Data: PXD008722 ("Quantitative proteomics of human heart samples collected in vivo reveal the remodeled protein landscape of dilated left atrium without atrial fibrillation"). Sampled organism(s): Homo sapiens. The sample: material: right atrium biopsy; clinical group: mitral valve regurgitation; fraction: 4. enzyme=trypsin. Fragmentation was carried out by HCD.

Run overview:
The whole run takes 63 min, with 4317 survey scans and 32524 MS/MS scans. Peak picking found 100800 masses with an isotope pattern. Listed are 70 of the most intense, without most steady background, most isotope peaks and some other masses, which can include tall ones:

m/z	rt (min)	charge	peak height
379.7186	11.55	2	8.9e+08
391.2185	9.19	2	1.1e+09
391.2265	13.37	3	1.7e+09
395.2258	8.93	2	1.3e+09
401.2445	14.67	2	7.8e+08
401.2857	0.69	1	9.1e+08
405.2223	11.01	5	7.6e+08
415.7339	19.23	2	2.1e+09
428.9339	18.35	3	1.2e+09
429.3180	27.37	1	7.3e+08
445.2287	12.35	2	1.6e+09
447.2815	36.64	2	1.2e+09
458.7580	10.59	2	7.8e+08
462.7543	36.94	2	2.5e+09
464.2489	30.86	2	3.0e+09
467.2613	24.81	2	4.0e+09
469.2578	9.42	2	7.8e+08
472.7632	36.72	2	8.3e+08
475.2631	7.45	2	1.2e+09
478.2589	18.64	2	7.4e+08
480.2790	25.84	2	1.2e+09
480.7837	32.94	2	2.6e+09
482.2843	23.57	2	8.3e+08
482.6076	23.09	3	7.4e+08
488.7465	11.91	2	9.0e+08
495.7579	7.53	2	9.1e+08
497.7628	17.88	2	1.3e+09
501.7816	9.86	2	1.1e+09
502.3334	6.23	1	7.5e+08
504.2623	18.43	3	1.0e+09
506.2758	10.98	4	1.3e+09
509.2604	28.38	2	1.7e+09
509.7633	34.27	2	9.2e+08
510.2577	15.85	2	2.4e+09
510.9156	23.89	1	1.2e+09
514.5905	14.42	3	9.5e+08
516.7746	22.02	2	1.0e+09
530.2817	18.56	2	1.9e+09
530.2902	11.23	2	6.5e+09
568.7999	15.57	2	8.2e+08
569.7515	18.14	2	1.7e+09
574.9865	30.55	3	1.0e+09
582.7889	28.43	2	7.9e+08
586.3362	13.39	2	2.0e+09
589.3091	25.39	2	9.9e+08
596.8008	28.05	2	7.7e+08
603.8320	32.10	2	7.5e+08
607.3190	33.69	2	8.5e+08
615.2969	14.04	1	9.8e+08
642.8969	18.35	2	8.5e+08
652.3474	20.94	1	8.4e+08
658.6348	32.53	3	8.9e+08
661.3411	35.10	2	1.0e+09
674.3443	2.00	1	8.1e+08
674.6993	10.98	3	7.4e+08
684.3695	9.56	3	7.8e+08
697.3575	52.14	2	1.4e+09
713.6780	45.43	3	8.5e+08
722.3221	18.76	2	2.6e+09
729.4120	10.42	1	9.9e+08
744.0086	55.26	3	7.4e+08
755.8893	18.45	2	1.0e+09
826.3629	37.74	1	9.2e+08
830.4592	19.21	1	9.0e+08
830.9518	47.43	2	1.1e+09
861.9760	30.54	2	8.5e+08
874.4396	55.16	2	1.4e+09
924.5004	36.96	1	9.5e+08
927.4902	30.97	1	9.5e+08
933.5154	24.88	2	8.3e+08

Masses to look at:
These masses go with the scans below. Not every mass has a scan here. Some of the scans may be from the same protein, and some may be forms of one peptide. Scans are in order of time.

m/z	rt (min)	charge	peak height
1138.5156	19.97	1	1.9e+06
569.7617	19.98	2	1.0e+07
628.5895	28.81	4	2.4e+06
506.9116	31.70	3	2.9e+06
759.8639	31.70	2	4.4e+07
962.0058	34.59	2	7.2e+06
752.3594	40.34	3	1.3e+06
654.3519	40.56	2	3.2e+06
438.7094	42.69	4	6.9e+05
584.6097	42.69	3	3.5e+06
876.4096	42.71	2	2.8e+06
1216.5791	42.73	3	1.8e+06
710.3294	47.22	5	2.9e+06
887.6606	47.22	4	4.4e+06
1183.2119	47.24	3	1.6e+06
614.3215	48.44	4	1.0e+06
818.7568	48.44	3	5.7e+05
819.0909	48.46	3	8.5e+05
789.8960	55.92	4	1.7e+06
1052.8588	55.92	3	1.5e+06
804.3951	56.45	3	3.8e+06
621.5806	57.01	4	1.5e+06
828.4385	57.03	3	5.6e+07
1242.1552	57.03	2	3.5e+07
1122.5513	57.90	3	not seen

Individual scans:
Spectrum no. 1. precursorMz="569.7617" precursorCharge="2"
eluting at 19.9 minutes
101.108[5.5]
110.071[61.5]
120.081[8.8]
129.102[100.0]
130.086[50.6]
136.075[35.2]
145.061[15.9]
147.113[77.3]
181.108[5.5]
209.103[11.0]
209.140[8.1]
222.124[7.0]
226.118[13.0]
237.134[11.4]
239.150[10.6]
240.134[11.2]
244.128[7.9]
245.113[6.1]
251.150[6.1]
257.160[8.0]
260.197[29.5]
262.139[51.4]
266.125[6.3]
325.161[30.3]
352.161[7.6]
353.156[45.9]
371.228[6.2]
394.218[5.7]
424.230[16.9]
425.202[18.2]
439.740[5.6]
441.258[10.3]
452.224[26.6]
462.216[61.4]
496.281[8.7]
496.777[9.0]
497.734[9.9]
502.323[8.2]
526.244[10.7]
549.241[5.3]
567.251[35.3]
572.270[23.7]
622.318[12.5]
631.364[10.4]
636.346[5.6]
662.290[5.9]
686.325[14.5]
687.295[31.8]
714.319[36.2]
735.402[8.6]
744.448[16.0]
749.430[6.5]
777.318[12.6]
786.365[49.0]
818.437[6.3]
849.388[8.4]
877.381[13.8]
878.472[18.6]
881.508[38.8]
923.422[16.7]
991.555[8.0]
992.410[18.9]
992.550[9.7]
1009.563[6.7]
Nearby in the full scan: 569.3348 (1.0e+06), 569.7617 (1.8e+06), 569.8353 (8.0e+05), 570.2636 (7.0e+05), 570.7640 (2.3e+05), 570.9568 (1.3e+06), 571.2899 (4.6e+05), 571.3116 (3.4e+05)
What each peak is: 147.113 (y1+), 262.139 (y2+), 425.202 (y3+), 572.270 (y4+), 687.295 (y5+), 786.365 (y6+), 923.422 (y7+), 462.216 (y7++), 497.734 (y8++), 526.244 (y9++), 145.061 (b2+), 353.156 (b4+), 452.224 (b5+), 567.251 (b6+), 714.319 (b7+), 877.381 (b8+), 992.410 (b9+), 129.102 (y1-H2O+), 130.086 (y1-NH3+), 244.128 (y2-H2O+), 245.113 (y2-NH3+), 549.241 (b6-H2O+), 325.161 (a4+), 424.230 (a5+), 686.325 (a7+), 849.388 (a8+), 181.108 (int(AH-CO)), 209.103 (int(AH)), 209.140 (int(HV-CO)), 237.134 (int(HV)), 266.125 (int(GAH)), 352.161 (int(HVD)), 101.108 (immonium K), 110.071 (immonium H), 120.081 (immonium F), 136.075 (immonium Y)
Proposed sequence: SGAHVDFYDK
Match confidence: almost certain, 99%
From: Sepiapterin reductase (SPR, P35270)
Likely also present: KQHLEIELK, charge 2, m/z 569.34; its peaks: 257.160 (b2+), 260.197 (y2+), 394.218 (b3+), 502.323 (y4+), 631.364 (y5+), 636.346 (b5+), 744.448 (y6+), 749.430 (b6+), 878.472 (b7+), 881.508 (y7+), 991.555 (b8+), 1009.563 (y8+)

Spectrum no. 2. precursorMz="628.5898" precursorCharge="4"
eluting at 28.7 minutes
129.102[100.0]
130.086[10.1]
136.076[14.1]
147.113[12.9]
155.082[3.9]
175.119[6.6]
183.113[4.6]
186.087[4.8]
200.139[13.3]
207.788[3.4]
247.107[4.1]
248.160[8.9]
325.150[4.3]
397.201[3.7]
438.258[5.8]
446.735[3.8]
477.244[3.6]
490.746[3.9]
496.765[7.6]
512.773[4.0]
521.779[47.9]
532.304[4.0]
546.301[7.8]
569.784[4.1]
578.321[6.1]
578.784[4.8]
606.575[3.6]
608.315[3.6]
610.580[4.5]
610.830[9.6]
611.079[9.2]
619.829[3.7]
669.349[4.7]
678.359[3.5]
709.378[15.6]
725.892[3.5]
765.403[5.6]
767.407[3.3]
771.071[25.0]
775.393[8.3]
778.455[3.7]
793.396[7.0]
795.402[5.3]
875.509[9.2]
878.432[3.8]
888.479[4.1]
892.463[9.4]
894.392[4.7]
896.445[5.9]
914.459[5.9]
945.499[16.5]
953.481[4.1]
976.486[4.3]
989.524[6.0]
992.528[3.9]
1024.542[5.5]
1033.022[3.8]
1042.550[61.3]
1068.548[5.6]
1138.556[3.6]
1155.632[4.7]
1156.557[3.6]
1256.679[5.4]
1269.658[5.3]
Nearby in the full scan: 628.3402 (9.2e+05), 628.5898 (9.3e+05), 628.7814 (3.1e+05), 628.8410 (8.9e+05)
What each peak is: 175.119 (y1+), 914.459 (y8+), 1042.550 (y9+), 521.779 (y9++), 1155.632 (y10+), 578.321 (y10++), 992.528 (y17++), 896.445 (y8-H2O+), 1024.542 (y9-H2O+), 512.773 (y9-H2O++)
Proposed sequence: NVARSLLMERDALKPN[Deamidated]SPLTER
Match confidence: about even, 45%
From: Tetratricopeptide repeat protein 38 (TTC38, Q5R3I4), if the peptide is right

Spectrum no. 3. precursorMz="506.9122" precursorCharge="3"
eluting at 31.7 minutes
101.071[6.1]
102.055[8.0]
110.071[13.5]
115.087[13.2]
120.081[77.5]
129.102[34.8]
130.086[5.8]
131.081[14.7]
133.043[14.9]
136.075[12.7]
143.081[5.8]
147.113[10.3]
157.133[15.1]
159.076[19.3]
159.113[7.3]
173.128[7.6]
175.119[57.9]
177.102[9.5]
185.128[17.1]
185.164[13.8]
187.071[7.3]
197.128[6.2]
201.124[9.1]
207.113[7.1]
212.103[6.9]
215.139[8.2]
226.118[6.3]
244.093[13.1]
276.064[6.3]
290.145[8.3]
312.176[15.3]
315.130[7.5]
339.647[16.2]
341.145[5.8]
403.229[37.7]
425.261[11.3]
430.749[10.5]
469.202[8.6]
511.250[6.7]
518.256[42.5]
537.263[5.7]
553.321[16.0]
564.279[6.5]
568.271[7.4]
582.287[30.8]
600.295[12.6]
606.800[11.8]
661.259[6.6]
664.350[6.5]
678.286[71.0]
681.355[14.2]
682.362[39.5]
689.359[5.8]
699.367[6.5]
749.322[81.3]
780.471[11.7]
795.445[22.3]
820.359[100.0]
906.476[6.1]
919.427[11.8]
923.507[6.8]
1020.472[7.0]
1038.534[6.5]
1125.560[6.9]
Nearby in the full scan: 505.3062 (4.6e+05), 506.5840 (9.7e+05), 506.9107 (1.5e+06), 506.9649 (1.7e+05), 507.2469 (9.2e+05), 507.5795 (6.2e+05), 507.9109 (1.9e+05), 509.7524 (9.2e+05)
What each peak is: 175.119 (y1+), 290.145 (y2+), 403.229 (y3+), 518.256 (y4+), 678.286 (y5+), 339.647 (y5++), 749.322 (y6+), 820.359 (y7+), 919.427 (y8+), 1020.472 (y9+), 185.128 (b2+), 600.295 (b7+), 699.367 (b8+), 661.259 (y5-NH3+), 582.287 (b7-H2O+), 681.355 (b8-H2O+), 157.133 (a2+), 115.087 (int(AA-CO)), 143.081 (int(AA)), 159.076 (int(GE-CO)), 173.128 (int(TV-CO)), 187.071 (int(GE)), 201.124 (int(TV)), 244.093 (int(GEG)), 276.064 (int(C[Carbamidomethyl]D)), 315.130 (int(AGEG)), 102.055 (immonium E), 133.043 (immonium C(cam))
Proposed sequence: LAGEGATVAAC[Carbamidomethyl]DLDR
Match confidence: almost certain, 99%
From: (3R)-3-hydroxyacyl-CoA dehydrogenase (HSD17B8, Q92506)

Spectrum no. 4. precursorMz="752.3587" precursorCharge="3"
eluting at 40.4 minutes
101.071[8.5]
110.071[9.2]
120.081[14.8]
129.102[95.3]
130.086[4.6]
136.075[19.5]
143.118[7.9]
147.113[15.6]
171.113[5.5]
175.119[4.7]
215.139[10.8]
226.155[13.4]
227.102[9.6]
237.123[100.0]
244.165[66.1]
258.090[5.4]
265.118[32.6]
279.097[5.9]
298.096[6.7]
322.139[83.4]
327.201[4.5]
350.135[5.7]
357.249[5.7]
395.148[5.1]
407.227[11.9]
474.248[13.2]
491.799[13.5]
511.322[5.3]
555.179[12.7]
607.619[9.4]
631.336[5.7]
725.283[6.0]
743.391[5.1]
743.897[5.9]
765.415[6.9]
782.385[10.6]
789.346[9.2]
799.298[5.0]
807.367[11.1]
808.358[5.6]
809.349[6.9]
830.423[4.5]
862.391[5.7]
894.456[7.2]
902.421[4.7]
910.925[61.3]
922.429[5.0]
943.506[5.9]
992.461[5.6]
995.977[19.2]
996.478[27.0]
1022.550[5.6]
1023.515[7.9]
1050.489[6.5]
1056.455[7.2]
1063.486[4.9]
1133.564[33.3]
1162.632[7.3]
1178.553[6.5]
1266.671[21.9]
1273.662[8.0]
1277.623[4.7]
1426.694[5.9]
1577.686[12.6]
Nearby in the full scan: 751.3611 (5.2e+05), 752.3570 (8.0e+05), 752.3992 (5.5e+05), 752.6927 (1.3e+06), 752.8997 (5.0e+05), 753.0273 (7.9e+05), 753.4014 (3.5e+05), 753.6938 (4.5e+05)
What each peak is: 147.113 (y1+), 244.165 (y2+), 357.249 (y3+), 765.415 (y7+), 894.456 (y8+), 1022.550 (y9+), 1266.671 (y11+), 1426.694 (y12+), 782.385 (y13++), 862.391 (y14++), 910.925 (y15++), 995.977 (y17++), 265.118 (b2+), 322.139 (b3+), 129.102 (y1-H2O+), 130.086 (y1-NH3+), 226.155 (y2-H2O+), 237.123 (a2+), 143.118 (int(GL-CO)), 171.113 (int(GL)), 258.090 (int(PC[Carbamidomethyl])), 298.096 (int(C[Carbamidomethyl]H)), 395.148 (int(PC[Carbamidomethyl]H)), 555.179 (int(PC[Carbamidomethyl]HC[Carbamidomethyl])), 799.298 (int(PC[Carbamidomethyl]HC[Carbamidomethyl]PF)), 110.071 (immonium H), 120.081 (immonium F), 136.075 (immonium Y), 996.478 (y17++ isotope)
Proposed sequence: TYGLPC[Carbamidomethyl]HC[Carbamidomethyl]PFKEGTYSLPK
Match confidence: almost certain, 99%
From: Ganglioside GM2 activator (GM2A, P17900)

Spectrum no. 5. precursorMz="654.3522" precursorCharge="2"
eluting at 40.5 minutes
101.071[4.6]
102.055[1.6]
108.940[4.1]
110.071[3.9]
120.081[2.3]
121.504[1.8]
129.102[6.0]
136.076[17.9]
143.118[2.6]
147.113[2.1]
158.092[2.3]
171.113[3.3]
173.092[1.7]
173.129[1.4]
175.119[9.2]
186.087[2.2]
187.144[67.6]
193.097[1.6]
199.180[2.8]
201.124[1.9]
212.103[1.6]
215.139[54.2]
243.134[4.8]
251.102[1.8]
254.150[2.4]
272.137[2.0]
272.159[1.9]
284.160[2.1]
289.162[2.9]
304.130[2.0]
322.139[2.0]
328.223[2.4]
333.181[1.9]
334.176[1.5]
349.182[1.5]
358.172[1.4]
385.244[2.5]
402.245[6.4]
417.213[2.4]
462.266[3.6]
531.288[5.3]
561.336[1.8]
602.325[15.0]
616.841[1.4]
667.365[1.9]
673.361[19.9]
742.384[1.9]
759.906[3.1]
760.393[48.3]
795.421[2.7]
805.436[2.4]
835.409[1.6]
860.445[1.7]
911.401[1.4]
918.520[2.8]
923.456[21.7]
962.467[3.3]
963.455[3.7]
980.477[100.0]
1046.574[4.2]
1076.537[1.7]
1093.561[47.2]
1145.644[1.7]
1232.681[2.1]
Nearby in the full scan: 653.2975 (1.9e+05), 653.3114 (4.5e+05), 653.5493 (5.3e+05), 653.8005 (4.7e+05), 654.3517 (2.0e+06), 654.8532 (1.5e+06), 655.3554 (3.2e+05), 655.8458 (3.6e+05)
What each peak is: 175.119 (y1+), 289.162 (y2+), 402.245 (y3+), 531.288 (y4+), 602.325 (y5+), 673.361 (y6+), 760.393 (y7+), 923.456 (y8+), 980.477 (y9+), 1093.561 (y10+), 215.139 (b2+), 328.223 (b3+), 385.244 (b4+), 158.092 (y1-NH3+), 272.137 (y2-NH3+), 742.384 (y7-H2O+), 962.467 (y9-H2O+), 963.455 (y9-NH3+), 1076.537 (y10-NH3+), 187.144 (a2+), 143.118 (int(IG-CO)), 171.113 (int(IG)), 243.134 (int(EL)), 251.102 (int(YS)), 304.130 (int(YSA-H2O)), 322.139 (int(YSA)), 334.176 (int(IGY)), 102.055 (immonium E), 136.076 (immonium Y)
Proposed sequence: TLIGYSAAELNR
Match confidence: almost certain, 99%
From: GA-binding protein alpha chain (GABPA, Q06546)

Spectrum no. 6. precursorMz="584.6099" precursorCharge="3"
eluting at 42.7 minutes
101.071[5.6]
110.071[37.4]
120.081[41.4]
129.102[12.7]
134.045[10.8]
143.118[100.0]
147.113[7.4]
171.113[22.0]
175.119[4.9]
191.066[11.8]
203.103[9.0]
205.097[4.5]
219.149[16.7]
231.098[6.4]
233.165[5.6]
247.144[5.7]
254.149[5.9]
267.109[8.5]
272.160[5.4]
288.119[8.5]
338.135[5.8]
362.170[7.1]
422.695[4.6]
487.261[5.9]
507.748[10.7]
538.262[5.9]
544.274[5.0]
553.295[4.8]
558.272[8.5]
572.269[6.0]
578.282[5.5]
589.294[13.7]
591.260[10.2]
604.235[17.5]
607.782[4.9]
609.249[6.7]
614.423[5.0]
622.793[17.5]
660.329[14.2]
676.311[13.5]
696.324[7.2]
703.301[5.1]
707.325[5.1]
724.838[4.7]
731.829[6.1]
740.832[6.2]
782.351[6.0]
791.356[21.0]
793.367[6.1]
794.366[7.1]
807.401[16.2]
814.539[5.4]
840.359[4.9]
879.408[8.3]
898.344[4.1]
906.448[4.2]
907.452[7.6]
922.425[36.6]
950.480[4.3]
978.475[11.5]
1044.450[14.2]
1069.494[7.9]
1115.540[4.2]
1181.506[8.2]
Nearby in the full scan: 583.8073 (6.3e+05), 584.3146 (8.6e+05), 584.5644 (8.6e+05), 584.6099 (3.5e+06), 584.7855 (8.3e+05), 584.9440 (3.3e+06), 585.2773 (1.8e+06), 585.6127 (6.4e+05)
What each peak is: 134.045 (y1+), 191.066 (y2+), 338.135 (y3+), 604.235 (y5+), 703.301 (y6+), 840.359 (y7+), 1044.450 (y9+), 1181.506 (y10+), 591.260 (y10++), 676.311 (y12++), 740.832 (y13++), 791.356 (y14++), 171.113 (b2+), 272.160 (b3+), 731.829 (y13-H2O++), 782.351 (y14-H2O++), 254.149 (b3-H2O+), 553.295 (b6-H2O+), 143.118 (a2+), 203.103 (int(TE-CO)), 205.097 (int(GF)), 231.098 (int(TE)), 267.109 (int(HE)), 288.119 (int(TEG)), 110.071 (immonium H), 120.081 (immonium F)
Proposed sequence: GLTEGLHGFHVHEFGD
Match confidence: almost certain, 99%
From: Superoxide dismutase [Cu-Zn] (SOD1, P00441)

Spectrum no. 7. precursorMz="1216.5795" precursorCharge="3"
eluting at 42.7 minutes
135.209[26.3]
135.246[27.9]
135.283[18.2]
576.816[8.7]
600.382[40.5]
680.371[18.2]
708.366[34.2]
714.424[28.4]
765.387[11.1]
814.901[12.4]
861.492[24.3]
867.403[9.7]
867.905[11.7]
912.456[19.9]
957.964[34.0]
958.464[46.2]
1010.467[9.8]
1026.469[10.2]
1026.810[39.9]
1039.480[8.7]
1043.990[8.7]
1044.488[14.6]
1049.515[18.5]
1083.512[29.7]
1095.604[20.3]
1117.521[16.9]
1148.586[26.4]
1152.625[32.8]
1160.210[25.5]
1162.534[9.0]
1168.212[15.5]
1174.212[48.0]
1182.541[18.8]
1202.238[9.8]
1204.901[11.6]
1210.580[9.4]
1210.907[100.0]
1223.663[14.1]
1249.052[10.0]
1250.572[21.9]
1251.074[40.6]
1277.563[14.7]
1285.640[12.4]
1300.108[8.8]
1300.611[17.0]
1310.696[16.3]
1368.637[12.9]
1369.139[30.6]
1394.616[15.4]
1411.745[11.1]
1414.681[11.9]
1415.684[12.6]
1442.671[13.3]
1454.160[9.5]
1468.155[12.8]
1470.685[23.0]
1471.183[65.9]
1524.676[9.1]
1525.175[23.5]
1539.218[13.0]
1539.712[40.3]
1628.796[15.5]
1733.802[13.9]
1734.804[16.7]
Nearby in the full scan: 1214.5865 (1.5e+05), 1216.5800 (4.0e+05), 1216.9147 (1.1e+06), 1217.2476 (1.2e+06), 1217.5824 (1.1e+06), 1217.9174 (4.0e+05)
What each peak is: 600.382 (y5+), 714.424 (y6+), 861.492 (y7+), 1095.604 (y9+), 1152.625 (y10+), 576.816 (y10++), 1223.663 (y11+), 1310.696 (y12+), 1411.745 (y13+), 1628.796 (y15+), 814.901 (y15++), 957.964 (y18++), 1043.990 (y20++), 1117.521 (y21++), 1250.572 (y23++), 1300.108 (y24++), 1368.637 (y25++), 1470.685 (y27++), 1539.218 (y28++), 708.366 (b7+), 765.387 (b8+), 912.456 (b9+), 1049.515 (b10+), 1148.586 (b11+), 1285.640 (b12+), 1414.681 (b13+), 1733.802 (b16+), 867.403 (b16++), 1010.467 (b19++), 1524.676 (b29++), 680.371 (a7+), 1210.580 (parent-H2O+++), 1210.907 (parent-NH3+++), 867.905 (b16++ isotope), 958.464 (y18++ isotope), 1044.488 (y20++ isotope), 1251.074 (y23++ isotope), 1300.611 (y24++ isotope), 1369.139 (y25++ isotope), 1415.684 (b13+ isotope), 1471.183 (y27++ isotope), 1525.175 (b29++ isotope), 1539.712 (y28++ isotope), 1734.804 (b16+ isotope)
Proposed sequence: GLTEGLHGFHVHEFGDNTAGC[Carbamidomethyl]TSAGPHFNPLSRK
Match confidence: almost certain, 99%
From: Superoxide dismutase [Cu-Zn] (SOD1, P00441)

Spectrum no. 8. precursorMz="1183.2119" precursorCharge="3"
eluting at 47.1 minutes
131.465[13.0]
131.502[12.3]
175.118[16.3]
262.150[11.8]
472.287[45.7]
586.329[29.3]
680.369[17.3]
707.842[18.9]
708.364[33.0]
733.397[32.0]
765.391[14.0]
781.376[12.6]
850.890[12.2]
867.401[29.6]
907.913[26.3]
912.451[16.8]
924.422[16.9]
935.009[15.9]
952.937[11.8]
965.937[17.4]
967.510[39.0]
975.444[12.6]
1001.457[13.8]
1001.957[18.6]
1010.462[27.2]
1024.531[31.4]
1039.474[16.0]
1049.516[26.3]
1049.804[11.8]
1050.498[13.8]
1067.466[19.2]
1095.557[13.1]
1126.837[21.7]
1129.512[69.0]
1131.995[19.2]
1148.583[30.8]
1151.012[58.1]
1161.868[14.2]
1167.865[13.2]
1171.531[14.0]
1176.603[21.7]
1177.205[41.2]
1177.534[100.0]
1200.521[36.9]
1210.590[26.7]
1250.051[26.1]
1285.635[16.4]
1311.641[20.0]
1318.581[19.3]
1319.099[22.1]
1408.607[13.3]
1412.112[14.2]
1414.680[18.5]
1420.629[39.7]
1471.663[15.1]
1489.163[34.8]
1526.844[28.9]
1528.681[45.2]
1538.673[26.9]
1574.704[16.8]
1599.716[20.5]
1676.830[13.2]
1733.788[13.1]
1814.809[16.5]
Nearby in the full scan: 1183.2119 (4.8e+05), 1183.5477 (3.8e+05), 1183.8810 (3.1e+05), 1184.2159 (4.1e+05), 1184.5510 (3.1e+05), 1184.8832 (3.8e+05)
Compared with scan 7, the neutral mass is about 100.10 Da lighter. Shared peaks include that scan's b9+, b10+, b11+, b12+, b13+, b16+, b16++ and b19++. Moved by the same mass, divided by the ion's charge: scan 7's y12+ to 1210.590 (y11+ here), y13+ to 1311.641 (y12+ here), y15+ to 1528.681 (y14+ here), y18++ to 907.913 (y17++ here), y21++ to 1067.466 (y20++ here).
What each peak is: 175.118 (y1+), 262.150 (y2+), 472.287 (y4+), 586.329 (y5+), 733.397 (y6+), 967.510 (y8+), 1024.531 (y9+), 1095.557 (y10+), 1210.590 (y11+), 1311.641 (y12+), 1471.663 (y13+), 1528.681 (y14+), 1599.716 (y15+), 850.890 (y16++), 1814.809 (y17+), 907.913 (y17++), 1067.466 (y20++), 1131.995 (y21++), 1200.521 (y22++), 1250.051 (y23++), 1318.581 (y24++), 1420.629 (y26++), 1489.163 (y27++), 708.364 (b7+), 765.391 (b8+), 912.451 (b9+), 1049.516 (b10+), 1148.583 (b11+), 1285.635 (b12+), 1414.680 (b13+), 707.842 (b13++), 781.376 (b14++), 1733.788 (b16+), 867.401 (b16++), 924.422 (b17++), 1010.462 (b19++), 1538.673 (b29++), 1412.112 (y26-NH3++), 965.937 (b18-H2O++), 1001.457 (b19-H2O++), 1001.957 (b19-NH3++), 680.369 (a7+), 1177.205 (parent-H2O+++), 1177.534 (parent-NH3+++)
Proposed sequence: GLTEGLHGFHVHEFGDNTAGC[Carbamidomethyl]TS[Formyl]AGPHFNPLSR
Match confidence: highly likely, 90%
From: Superoxide dismutase [Cu-Zn] (SOD1, P00441)

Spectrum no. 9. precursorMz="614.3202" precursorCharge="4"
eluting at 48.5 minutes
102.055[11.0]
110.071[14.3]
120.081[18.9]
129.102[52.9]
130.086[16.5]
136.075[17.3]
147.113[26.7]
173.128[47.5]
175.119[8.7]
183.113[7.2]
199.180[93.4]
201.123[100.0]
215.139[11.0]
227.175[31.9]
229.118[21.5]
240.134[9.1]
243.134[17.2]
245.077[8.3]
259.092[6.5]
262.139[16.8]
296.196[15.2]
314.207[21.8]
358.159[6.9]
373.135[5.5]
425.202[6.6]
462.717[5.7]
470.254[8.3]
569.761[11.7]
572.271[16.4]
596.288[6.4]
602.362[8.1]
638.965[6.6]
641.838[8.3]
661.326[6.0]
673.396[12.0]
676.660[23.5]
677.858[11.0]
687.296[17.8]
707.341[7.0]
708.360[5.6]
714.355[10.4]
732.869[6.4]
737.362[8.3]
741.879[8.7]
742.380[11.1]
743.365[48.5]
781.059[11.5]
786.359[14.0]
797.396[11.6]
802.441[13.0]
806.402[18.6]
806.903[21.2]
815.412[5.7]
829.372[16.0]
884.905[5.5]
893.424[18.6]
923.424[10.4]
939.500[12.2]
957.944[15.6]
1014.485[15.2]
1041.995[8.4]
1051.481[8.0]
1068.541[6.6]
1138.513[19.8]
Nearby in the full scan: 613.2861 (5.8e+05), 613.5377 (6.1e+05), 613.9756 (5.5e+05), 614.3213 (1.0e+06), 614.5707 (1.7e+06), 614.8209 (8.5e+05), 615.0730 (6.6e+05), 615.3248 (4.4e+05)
Compared with scan 1, this peptide measures about 1315.74 Da heavier. Recurring here: scan 1's y1+, y2+, y3+, y4+, y5+, y6+ and y7+.
What each peak is: 147.113 (y1+), 262.139 (y2+), 425.202 (y3+), 572.271 (y4+), 687.296 (y5+), 786.359 (y6+), 923.424 (y7+), 1051.481 (y9+), 1138.513 (y10+), 569.761 (y10++), 707.341 (y12++), 829.372 (y14++), 893.424 (y15++), 957.944 (y16++), 638.965 (y16+++), 1014.485 (y17++), 676.660 (y17+++), 714.355 (y18+++), 743.365 (y19+++), 781.059 (y20+++), 227.175 (b2+), 314.207 (b3+), 129.102 (y1-H2O+), 130.086 (y1-NH3+), 884.905 (y15-NH3++), 296.196 (b3-H2O+), 199.180 (a2+), 173.128 (int(LS-CO)), 183.113 (int(LS-H2O)), 201.123 (int(LS)), 215.139 (int(LE-CO)), 243.134 (int(LE)), 245.077 (int(DE)), 102.055 (immonium E), 110.071 (immonium H), 120.081 (immonium F), 136.075 (immonium Y)
Proposed sequence: LLSLLEKDEFKSGAHVDFYDK
Match confidence: almost certain, 99%
From: Sepiapterin reductase (SPR, P35270)

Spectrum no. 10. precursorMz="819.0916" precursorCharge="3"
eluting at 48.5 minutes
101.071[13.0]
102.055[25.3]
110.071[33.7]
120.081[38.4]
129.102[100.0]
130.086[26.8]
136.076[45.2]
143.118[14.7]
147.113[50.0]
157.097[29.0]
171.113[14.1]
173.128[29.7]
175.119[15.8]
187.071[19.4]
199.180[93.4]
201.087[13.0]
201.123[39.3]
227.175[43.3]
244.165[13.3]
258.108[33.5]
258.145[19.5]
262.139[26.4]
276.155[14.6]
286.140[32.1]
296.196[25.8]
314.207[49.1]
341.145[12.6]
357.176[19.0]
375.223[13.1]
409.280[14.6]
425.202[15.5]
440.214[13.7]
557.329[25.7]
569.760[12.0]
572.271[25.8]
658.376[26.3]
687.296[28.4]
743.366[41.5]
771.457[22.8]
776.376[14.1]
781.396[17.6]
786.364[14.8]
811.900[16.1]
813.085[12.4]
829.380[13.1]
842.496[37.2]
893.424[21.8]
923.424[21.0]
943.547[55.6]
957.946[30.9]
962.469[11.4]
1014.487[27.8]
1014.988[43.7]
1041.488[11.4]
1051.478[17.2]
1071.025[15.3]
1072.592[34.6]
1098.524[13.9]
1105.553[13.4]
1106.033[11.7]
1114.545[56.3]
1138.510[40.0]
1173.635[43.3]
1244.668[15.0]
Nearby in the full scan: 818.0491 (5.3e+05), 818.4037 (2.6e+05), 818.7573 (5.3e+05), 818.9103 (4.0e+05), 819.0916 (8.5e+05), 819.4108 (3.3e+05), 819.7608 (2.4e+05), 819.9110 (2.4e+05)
What each peak is: 147.113 (y1+), 262.139 (y2+), 425.202 (y3+), 572.271 (y4+), 687.296 (y5+), 786.364 (y6+), 923.424 (y7+), 1051.478 (y9+), 1138.510 (y10+), 569.760 (y10++), 829.380 (y14++), 893.424 (y15++), 957.946 (y16++), 1014.487 (y17++), 1071.025 (y18++), 1114.545 (y19++), 743.366 (y19+++), 227.175 (b2+), 314.207 (b3+), 129.102 (y1-H2O+), 130.086 (y1-NH3+), 1106.033 (y19-NH3++), 296.196 (b3-H2O+), 409.280 (b4-H2O+), 199.180 (a2+), 813.085 (parent-NH3+++), 173.128 (int(LS-CO)), 201.123 (int(LS)), 258.145 (int(EK)), 102.055 (immonium E), 110.071 (immonium H), 120.081 (immonium F), 136.076 (immonium Y), 1014.988 (y17++ isotope)
Proposed sequence: LLSLLEKDEFKSGAHVDFYDK isolated at M+1
Match confidence: almost certain, 99%
From: Sepiapterin reductase (SPR, P35270)

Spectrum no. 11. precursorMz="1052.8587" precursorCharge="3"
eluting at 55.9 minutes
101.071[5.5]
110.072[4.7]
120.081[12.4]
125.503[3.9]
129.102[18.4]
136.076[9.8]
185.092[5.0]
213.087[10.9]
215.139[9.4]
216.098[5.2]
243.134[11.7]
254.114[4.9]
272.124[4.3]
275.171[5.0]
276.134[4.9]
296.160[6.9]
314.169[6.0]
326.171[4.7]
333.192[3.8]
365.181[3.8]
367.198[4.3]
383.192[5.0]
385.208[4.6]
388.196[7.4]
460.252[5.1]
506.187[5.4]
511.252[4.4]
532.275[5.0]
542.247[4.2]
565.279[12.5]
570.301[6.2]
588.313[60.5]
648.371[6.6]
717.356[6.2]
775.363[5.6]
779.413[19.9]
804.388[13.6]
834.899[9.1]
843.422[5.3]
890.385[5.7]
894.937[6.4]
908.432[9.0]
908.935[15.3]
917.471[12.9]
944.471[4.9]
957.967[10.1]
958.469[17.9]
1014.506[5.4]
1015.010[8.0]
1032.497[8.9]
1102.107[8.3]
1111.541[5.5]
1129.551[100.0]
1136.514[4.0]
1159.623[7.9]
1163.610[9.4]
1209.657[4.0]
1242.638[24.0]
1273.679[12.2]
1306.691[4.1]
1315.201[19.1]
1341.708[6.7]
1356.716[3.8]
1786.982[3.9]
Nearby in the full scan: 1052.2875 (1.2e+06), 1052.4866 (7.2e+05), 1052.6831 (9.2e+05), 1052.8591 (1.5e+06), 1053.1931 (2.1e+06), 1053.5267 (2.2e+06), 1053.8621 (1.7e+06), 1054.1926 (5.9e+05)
What each peak is: 333.192 (y2+), 588.313 (y5+), 717.356 (y6+), 804.388 (y7+), 917.471 (y8+), 1032.497 (y9+), 1129.551 (y10+), 565.279 (y10++), 1242.638 (y11+), 1341.708 (y12+), 129.102 (b2++), 648.371 (b5+), 779.413 (b6+), 1163.610 (b10+), 834.899 (b14++), 908.432 (b15++), 957.967 (b16++), 1014.506 (b17++), 570.301 (y5-H2O+), 1111.541 (y10-H2O+), 185.092 (int(PS)), 213.087 (int(PD)), 254.114 (int(PSS-H2O)), 272.124 (int(PSS)), 276.134 (int(FQ)), 326.171 (int(IPD)), 385.208 (int(PSSI)), 506.187 (int(FQDD)), 532.275 (int(PSSIF)), 542.247 (int(PDISE)), 101.071 (immonium Q), 120.081 (immonium F), 136.076 (immonium Y), 908.935 (b15++ isotope), 958.469 (b16++ isotope), 1015.010 (b17++ isotope)
Proposed sequence: KKEVYMPSSIFQDDFVIPDISEPGTWK
Match confidence: almost certain, 99%
From: Complement C4-A (C4A, P0C0L4) (or a close relative)

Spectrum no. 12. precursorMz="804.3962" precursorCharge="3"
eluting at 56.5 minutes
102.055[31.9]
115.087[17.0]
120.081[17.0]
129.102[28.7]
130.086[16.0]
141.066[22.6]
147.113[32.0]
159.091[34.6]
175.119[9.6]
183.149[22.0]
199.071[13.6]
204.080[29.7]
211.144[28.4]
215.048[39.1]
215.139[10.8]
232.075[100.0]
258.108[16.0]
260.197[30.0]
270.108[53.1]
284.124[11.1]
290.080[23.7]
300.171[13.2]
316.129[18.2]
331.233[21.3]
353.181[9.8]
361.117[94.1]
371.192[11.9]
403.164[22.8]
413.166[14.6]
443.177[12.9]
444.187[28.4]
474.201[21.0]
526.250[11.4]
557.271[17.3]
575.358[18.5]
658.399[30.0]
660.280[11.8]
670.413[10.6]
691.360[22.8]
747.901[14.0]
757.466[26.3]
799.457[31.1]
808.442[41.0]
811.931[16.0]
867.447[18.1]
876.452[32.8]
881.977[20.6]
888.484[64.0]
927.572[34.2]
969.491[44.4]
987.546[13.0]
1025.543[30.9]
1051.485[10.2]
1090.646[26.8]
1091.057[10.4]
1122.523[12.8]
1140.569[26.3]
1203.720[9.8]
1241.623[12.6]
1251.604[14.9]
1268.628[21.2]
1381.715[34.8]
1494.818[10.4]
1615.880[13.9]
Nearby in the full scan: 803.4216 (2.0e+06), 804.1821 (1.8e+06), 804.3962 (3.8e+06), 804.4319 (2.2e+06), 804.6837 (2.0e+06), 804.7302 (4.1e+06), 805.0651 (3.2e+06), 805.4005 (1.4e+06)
What each peak is: 147.113 (y1+), 260.197 (y2+), 331.233 (y3+), 575.358 (y5+), 888.484 (y8+), 1025.543 (y9+), 1140.569 (y10+), 1268.628 (y11+), 1381.715 (y12+), 691.360 (y12++), 747.901 (y13++), 811.931 (y14++), 876.452 (y15++), 969.491 (y16++), 232.075 (b2+), 361.117 (b3+), 474.201 (b4+), 660.280 (b5+), 129.102 (y1-H2O+), 130.086 (y1-NH3+), 1251.604 (y11-NH3+), 867.447 (y15-H2O++), 204.080 (a2+), 258.108 (int(EQ)), 290.080 (int(C[Carbamidomethyl]E)), 300.171 (int(LW)), 316.129 (int(WE)), 353.181 (int(EQI-H2O)), 371.192 (int(EQI)), 403.164 (int(C[Carbamidomethyl]EL)), 444.187 (int(WEQ)), 557.271 (int(LWEQ)), 102.055 (immonium E), 159.091 (immonium W)
Proposed sequence: AC[Carbamidomethyl]ELWEQILQDHPTDMLALK
Match confidence: almost certain, 99%
From: Tetratricopeptide repeat protein 38 (TTC38, Q5R3I4)

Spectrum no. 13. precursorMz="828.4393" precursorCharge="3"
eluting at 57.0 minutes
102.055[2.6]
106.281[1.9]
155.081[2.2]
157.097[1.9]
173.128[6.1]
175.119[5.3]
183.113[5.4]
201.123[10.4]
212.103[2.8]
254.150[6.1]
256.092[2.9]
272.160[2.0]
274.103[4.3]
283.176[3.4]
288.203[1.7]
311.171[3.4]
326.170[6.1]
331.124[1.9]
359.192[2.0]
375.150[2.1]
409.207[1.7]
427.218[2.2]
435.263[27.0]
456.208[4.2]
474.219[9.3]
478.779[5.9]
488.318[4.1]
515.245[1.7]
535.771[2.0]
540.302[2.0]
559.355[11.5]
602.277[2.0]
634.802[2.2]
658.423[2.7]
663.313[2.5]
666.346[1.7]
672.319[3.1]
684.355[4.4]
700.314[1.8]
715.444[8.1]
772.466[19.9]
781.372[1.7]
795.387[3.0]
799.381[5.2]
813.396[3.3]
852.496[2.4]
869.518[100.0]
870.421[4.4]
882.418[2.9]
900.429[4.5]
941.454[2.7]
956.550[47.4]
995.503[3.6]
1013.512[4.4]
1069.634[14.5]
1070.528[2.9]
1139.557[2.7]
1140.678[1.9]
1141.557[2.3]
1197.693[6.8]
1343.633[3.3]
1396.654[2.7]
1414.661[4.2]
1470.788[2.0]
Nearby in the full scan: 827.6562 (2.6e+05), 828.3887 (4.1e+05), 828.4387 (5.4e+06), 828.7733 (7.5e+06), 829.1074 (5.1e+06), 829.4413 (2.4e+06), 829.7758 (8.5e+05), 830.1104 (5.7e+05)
What each peak is: 175.119 (y1+), 288.203 (y2+), 488.318 (y4+), 559.355 (y5+), 658.423 (y6+), 715.444 (y7+), 772.466 (y8+), 869.518 (y9+), 435.263 (y9++), 956.550 (y10+), 478.779 (y10++), 1069.634 (y11+), 1140.678 (y12+), 1197.693 (y13+), 1470.788 (y16+), 201.123 (b2+), 272.160 (b3+), 359.192 (b4+), 474.219 (b5+), 684.355 (b7+), 799.381 (b8+), 900.429 (b9+), 1013.512 (b10+), 1070.528 (b11+), 1343.633 (b14+), 1414.661 (b15+), 852.496 (y9-NH3+), 183.113 (b2-H2O+), 254.150 (b3-H2O+), 456.208 (b5-H2O+), 666.346 (b7-H2O+), 781.372 (b8-H2O+), 882.418 (b9-H2O+), 995.503 (b10-H2O+), 1139.557 (b12-H2O+), 1396.654 (b15-H2O+), 173.128 (a2+), 155.081 (int(PG)), 157.097 (int(GV)), 212.103 (int(PGG)), 256.092 (int(ASD-H2O)), 274.103 (int(ASD)), 311.171 (int(PGGV)), 326.170 (int(DPL)), 331.124 (int(GSEG)), 375.150 (int(TASD)), 427.218 (int(PLDT)), 540.302 (int(PLDTL)), 102.055 (immonium E)
Proposed sequence: VTASDPLDTLGSEGALSPGGVASLLR
Match confidence: almost certain, 99%
From: Complement C4-A (C4A, P0C0L4) (or a close relative)

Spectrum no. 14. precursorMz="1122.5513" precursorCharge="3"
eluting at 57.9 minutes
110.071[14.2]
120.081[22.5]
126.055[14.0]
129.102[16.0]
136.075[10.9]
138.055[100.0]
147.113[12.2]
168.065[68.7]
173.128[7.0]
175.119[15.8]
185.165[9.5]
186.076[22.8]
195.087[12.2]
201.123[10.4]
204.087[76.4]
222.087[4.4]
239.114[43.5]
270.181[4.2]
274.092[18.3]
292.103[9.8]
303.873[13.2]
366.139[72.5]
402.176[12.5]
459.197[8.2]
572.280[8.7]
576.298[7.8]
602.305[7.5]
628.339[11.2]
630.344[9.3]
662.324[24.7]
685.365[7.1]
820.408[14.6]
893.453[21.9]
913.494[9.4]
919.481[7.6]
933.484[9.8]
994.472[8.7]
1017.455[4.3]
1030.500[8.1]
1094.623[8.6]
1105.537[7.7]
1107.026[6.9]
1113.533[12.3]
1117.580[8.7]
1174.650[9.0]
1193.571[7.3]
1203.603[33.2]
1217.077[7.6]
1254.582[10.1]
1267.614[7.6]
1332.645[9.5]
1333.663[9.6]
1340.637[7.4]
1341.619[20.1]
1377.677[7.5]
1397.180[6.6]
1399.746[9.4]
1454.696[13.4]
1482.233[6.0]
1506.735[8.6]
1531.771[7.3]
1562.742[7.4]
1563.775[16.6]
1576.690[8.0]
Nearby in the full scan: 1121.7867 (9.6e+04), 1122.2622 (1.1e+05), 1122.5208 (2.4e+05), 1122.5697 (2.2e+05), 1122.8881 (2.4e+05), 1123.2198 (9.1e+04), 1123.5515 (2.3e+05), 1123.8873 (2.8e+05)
What each peak is: 147.113 (y1+), 820.408 (y7+), 933.484 (y8+), 1193.571 (y10+), 1377.677 (y12+), 1506.735 (y13+), 1340.637 (y23++), 1397.180 (y24++), 1482.233 (y26++), 1563.775 (y27++), 239.114 (b2+), 402.176 (b3+), 459.197 (b4+), 572.280 (b5+), 685.365 (b6+), 994.472 (b17++), 129.102 (y1-H2O+), 110.071 (immonium H), 120.081 (immonium F), 136.075 (immonium Y)
Proposed sequence: THYGLLFDEFQGLSHLEALEMLSQESEIK isolated at M+1
Match confidence: highly likely, 90%
From: Protein FAM114A2 (FAM114A2, Q9NRY5)

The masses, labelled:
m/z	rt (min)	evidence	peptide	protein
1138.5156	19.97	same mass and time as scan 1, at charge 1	SGAHVDFYDK	SPR
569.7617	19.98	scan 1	SGAHVDFYDK	SPR
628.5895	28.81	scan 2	NVARSLLMERDALKPN[Deamidated]SPLTER (only a guess)	TTC38, if the peptide is right
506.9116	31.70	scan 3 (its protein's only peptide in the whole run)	LAGEGATVAAC[Carbamidomethyl]DLDR	HSD17B8 (rests on one peptide)
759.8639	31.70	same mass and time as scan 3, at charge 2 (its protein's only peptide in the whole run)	LAGEGATVAAC[Carbamidomethyl]DLDR	HSD17B8 (rests on one peptide)
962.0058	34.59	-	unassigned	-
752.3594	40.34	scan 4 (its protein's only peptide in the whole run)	TYGLPC[Carbamidomethyl]HC[Carbamidomethyl]PFKEGTYSLPK	GM2A (rests on one peptide)
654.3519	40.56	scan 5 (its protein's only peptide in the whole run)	TLIGYSAAELNR	GABPA (rests on one peptide)
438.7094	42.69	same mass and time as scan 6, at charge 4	GLTEGLHGFHVHEFGD	SOD1
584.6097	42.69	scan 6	GLTEGLHGFHVHEFGD	SOD1
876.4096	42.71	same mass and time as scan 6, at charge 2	GLTEGLHGFHVHEFGD	SOD1
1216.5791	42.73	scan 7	GLTEGLHGFHVHEFGDNTAGC[Carbamidomethyl]TSAGPHFNPLSRK	SOD1
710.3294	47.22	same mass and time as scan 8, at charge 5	GLTEGLHGFHVHEFGDNTAGC[Carbamidomethyl]TS[Formyl]AGPHFNPLSR	SOD1
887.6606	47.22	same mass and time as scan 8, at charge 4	GLTEGLHGFHVHEFGDNTAGC[Carbamidomethyl]TS[Formyl]AGPHFNPLSR	SOD1
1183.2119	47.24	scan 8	GLTEGLHGFHVHEFGDNTAGC[Carbamidomethyl]TS[Formyl]AGPHFNPLSR	SOD1
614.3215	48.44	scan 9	LLSLLEKDEFKSGAHVDFYDK	SPR
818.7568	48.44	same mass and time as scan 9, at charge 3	LLSLLEKDEFKSGAHVDFYDK	SPR
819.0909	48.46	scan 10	LLSLLEKDEFKSGAHVDFYDK isolated at M+1	SPR
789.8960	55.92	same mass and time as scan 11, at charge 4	KKEVYMPSSIFQDDFVIPDISEPGTWK	C4A (or a close relative)
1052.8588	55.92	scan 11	KKEVYMPSSIFQDDFVIPDISEPGTWK	C4A (or a close relative)
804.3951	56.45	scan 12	AC[Carbamidomethyl]ELWEQILQDHPTDMLALK	TTC38
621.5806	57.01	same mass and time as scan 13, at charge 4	VTASDPLDTLGSEGALSPGGVASLLR	C4A (or a close relative)
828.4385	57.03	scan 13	VTASDPLDTLGSEGALSPGGVASLLR	C4A (or a close relative)
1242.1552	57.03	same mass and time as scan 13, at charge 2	VTASDPLDTLGSEGALSPGGVASLLR	C4A (or a close relative)
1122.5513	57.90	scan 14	THYGLLFDEFQGLSHLEALEMLSQESEIK isolated at M+1	FAM114A2

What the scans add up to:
- Scans 1, 9 and 10: 2 peptides of Sepiapterin reductase (SPR, P35270). These scans cover residues 241-261 of its 261 residues.
- Scans 6, 7 and 8: 3 peptides of Superoxide dismutase [Cu-Zn] (SOD1, P00441). These scans cover residues 38-71 of its 154 residues.
- Scans 11 and 13: 2 peptides of Complement C4-A (C4A, P0C0L4). These scans cover residues 188-214 and 980-1005 of its 1744 residues. Each could also come from a close relative.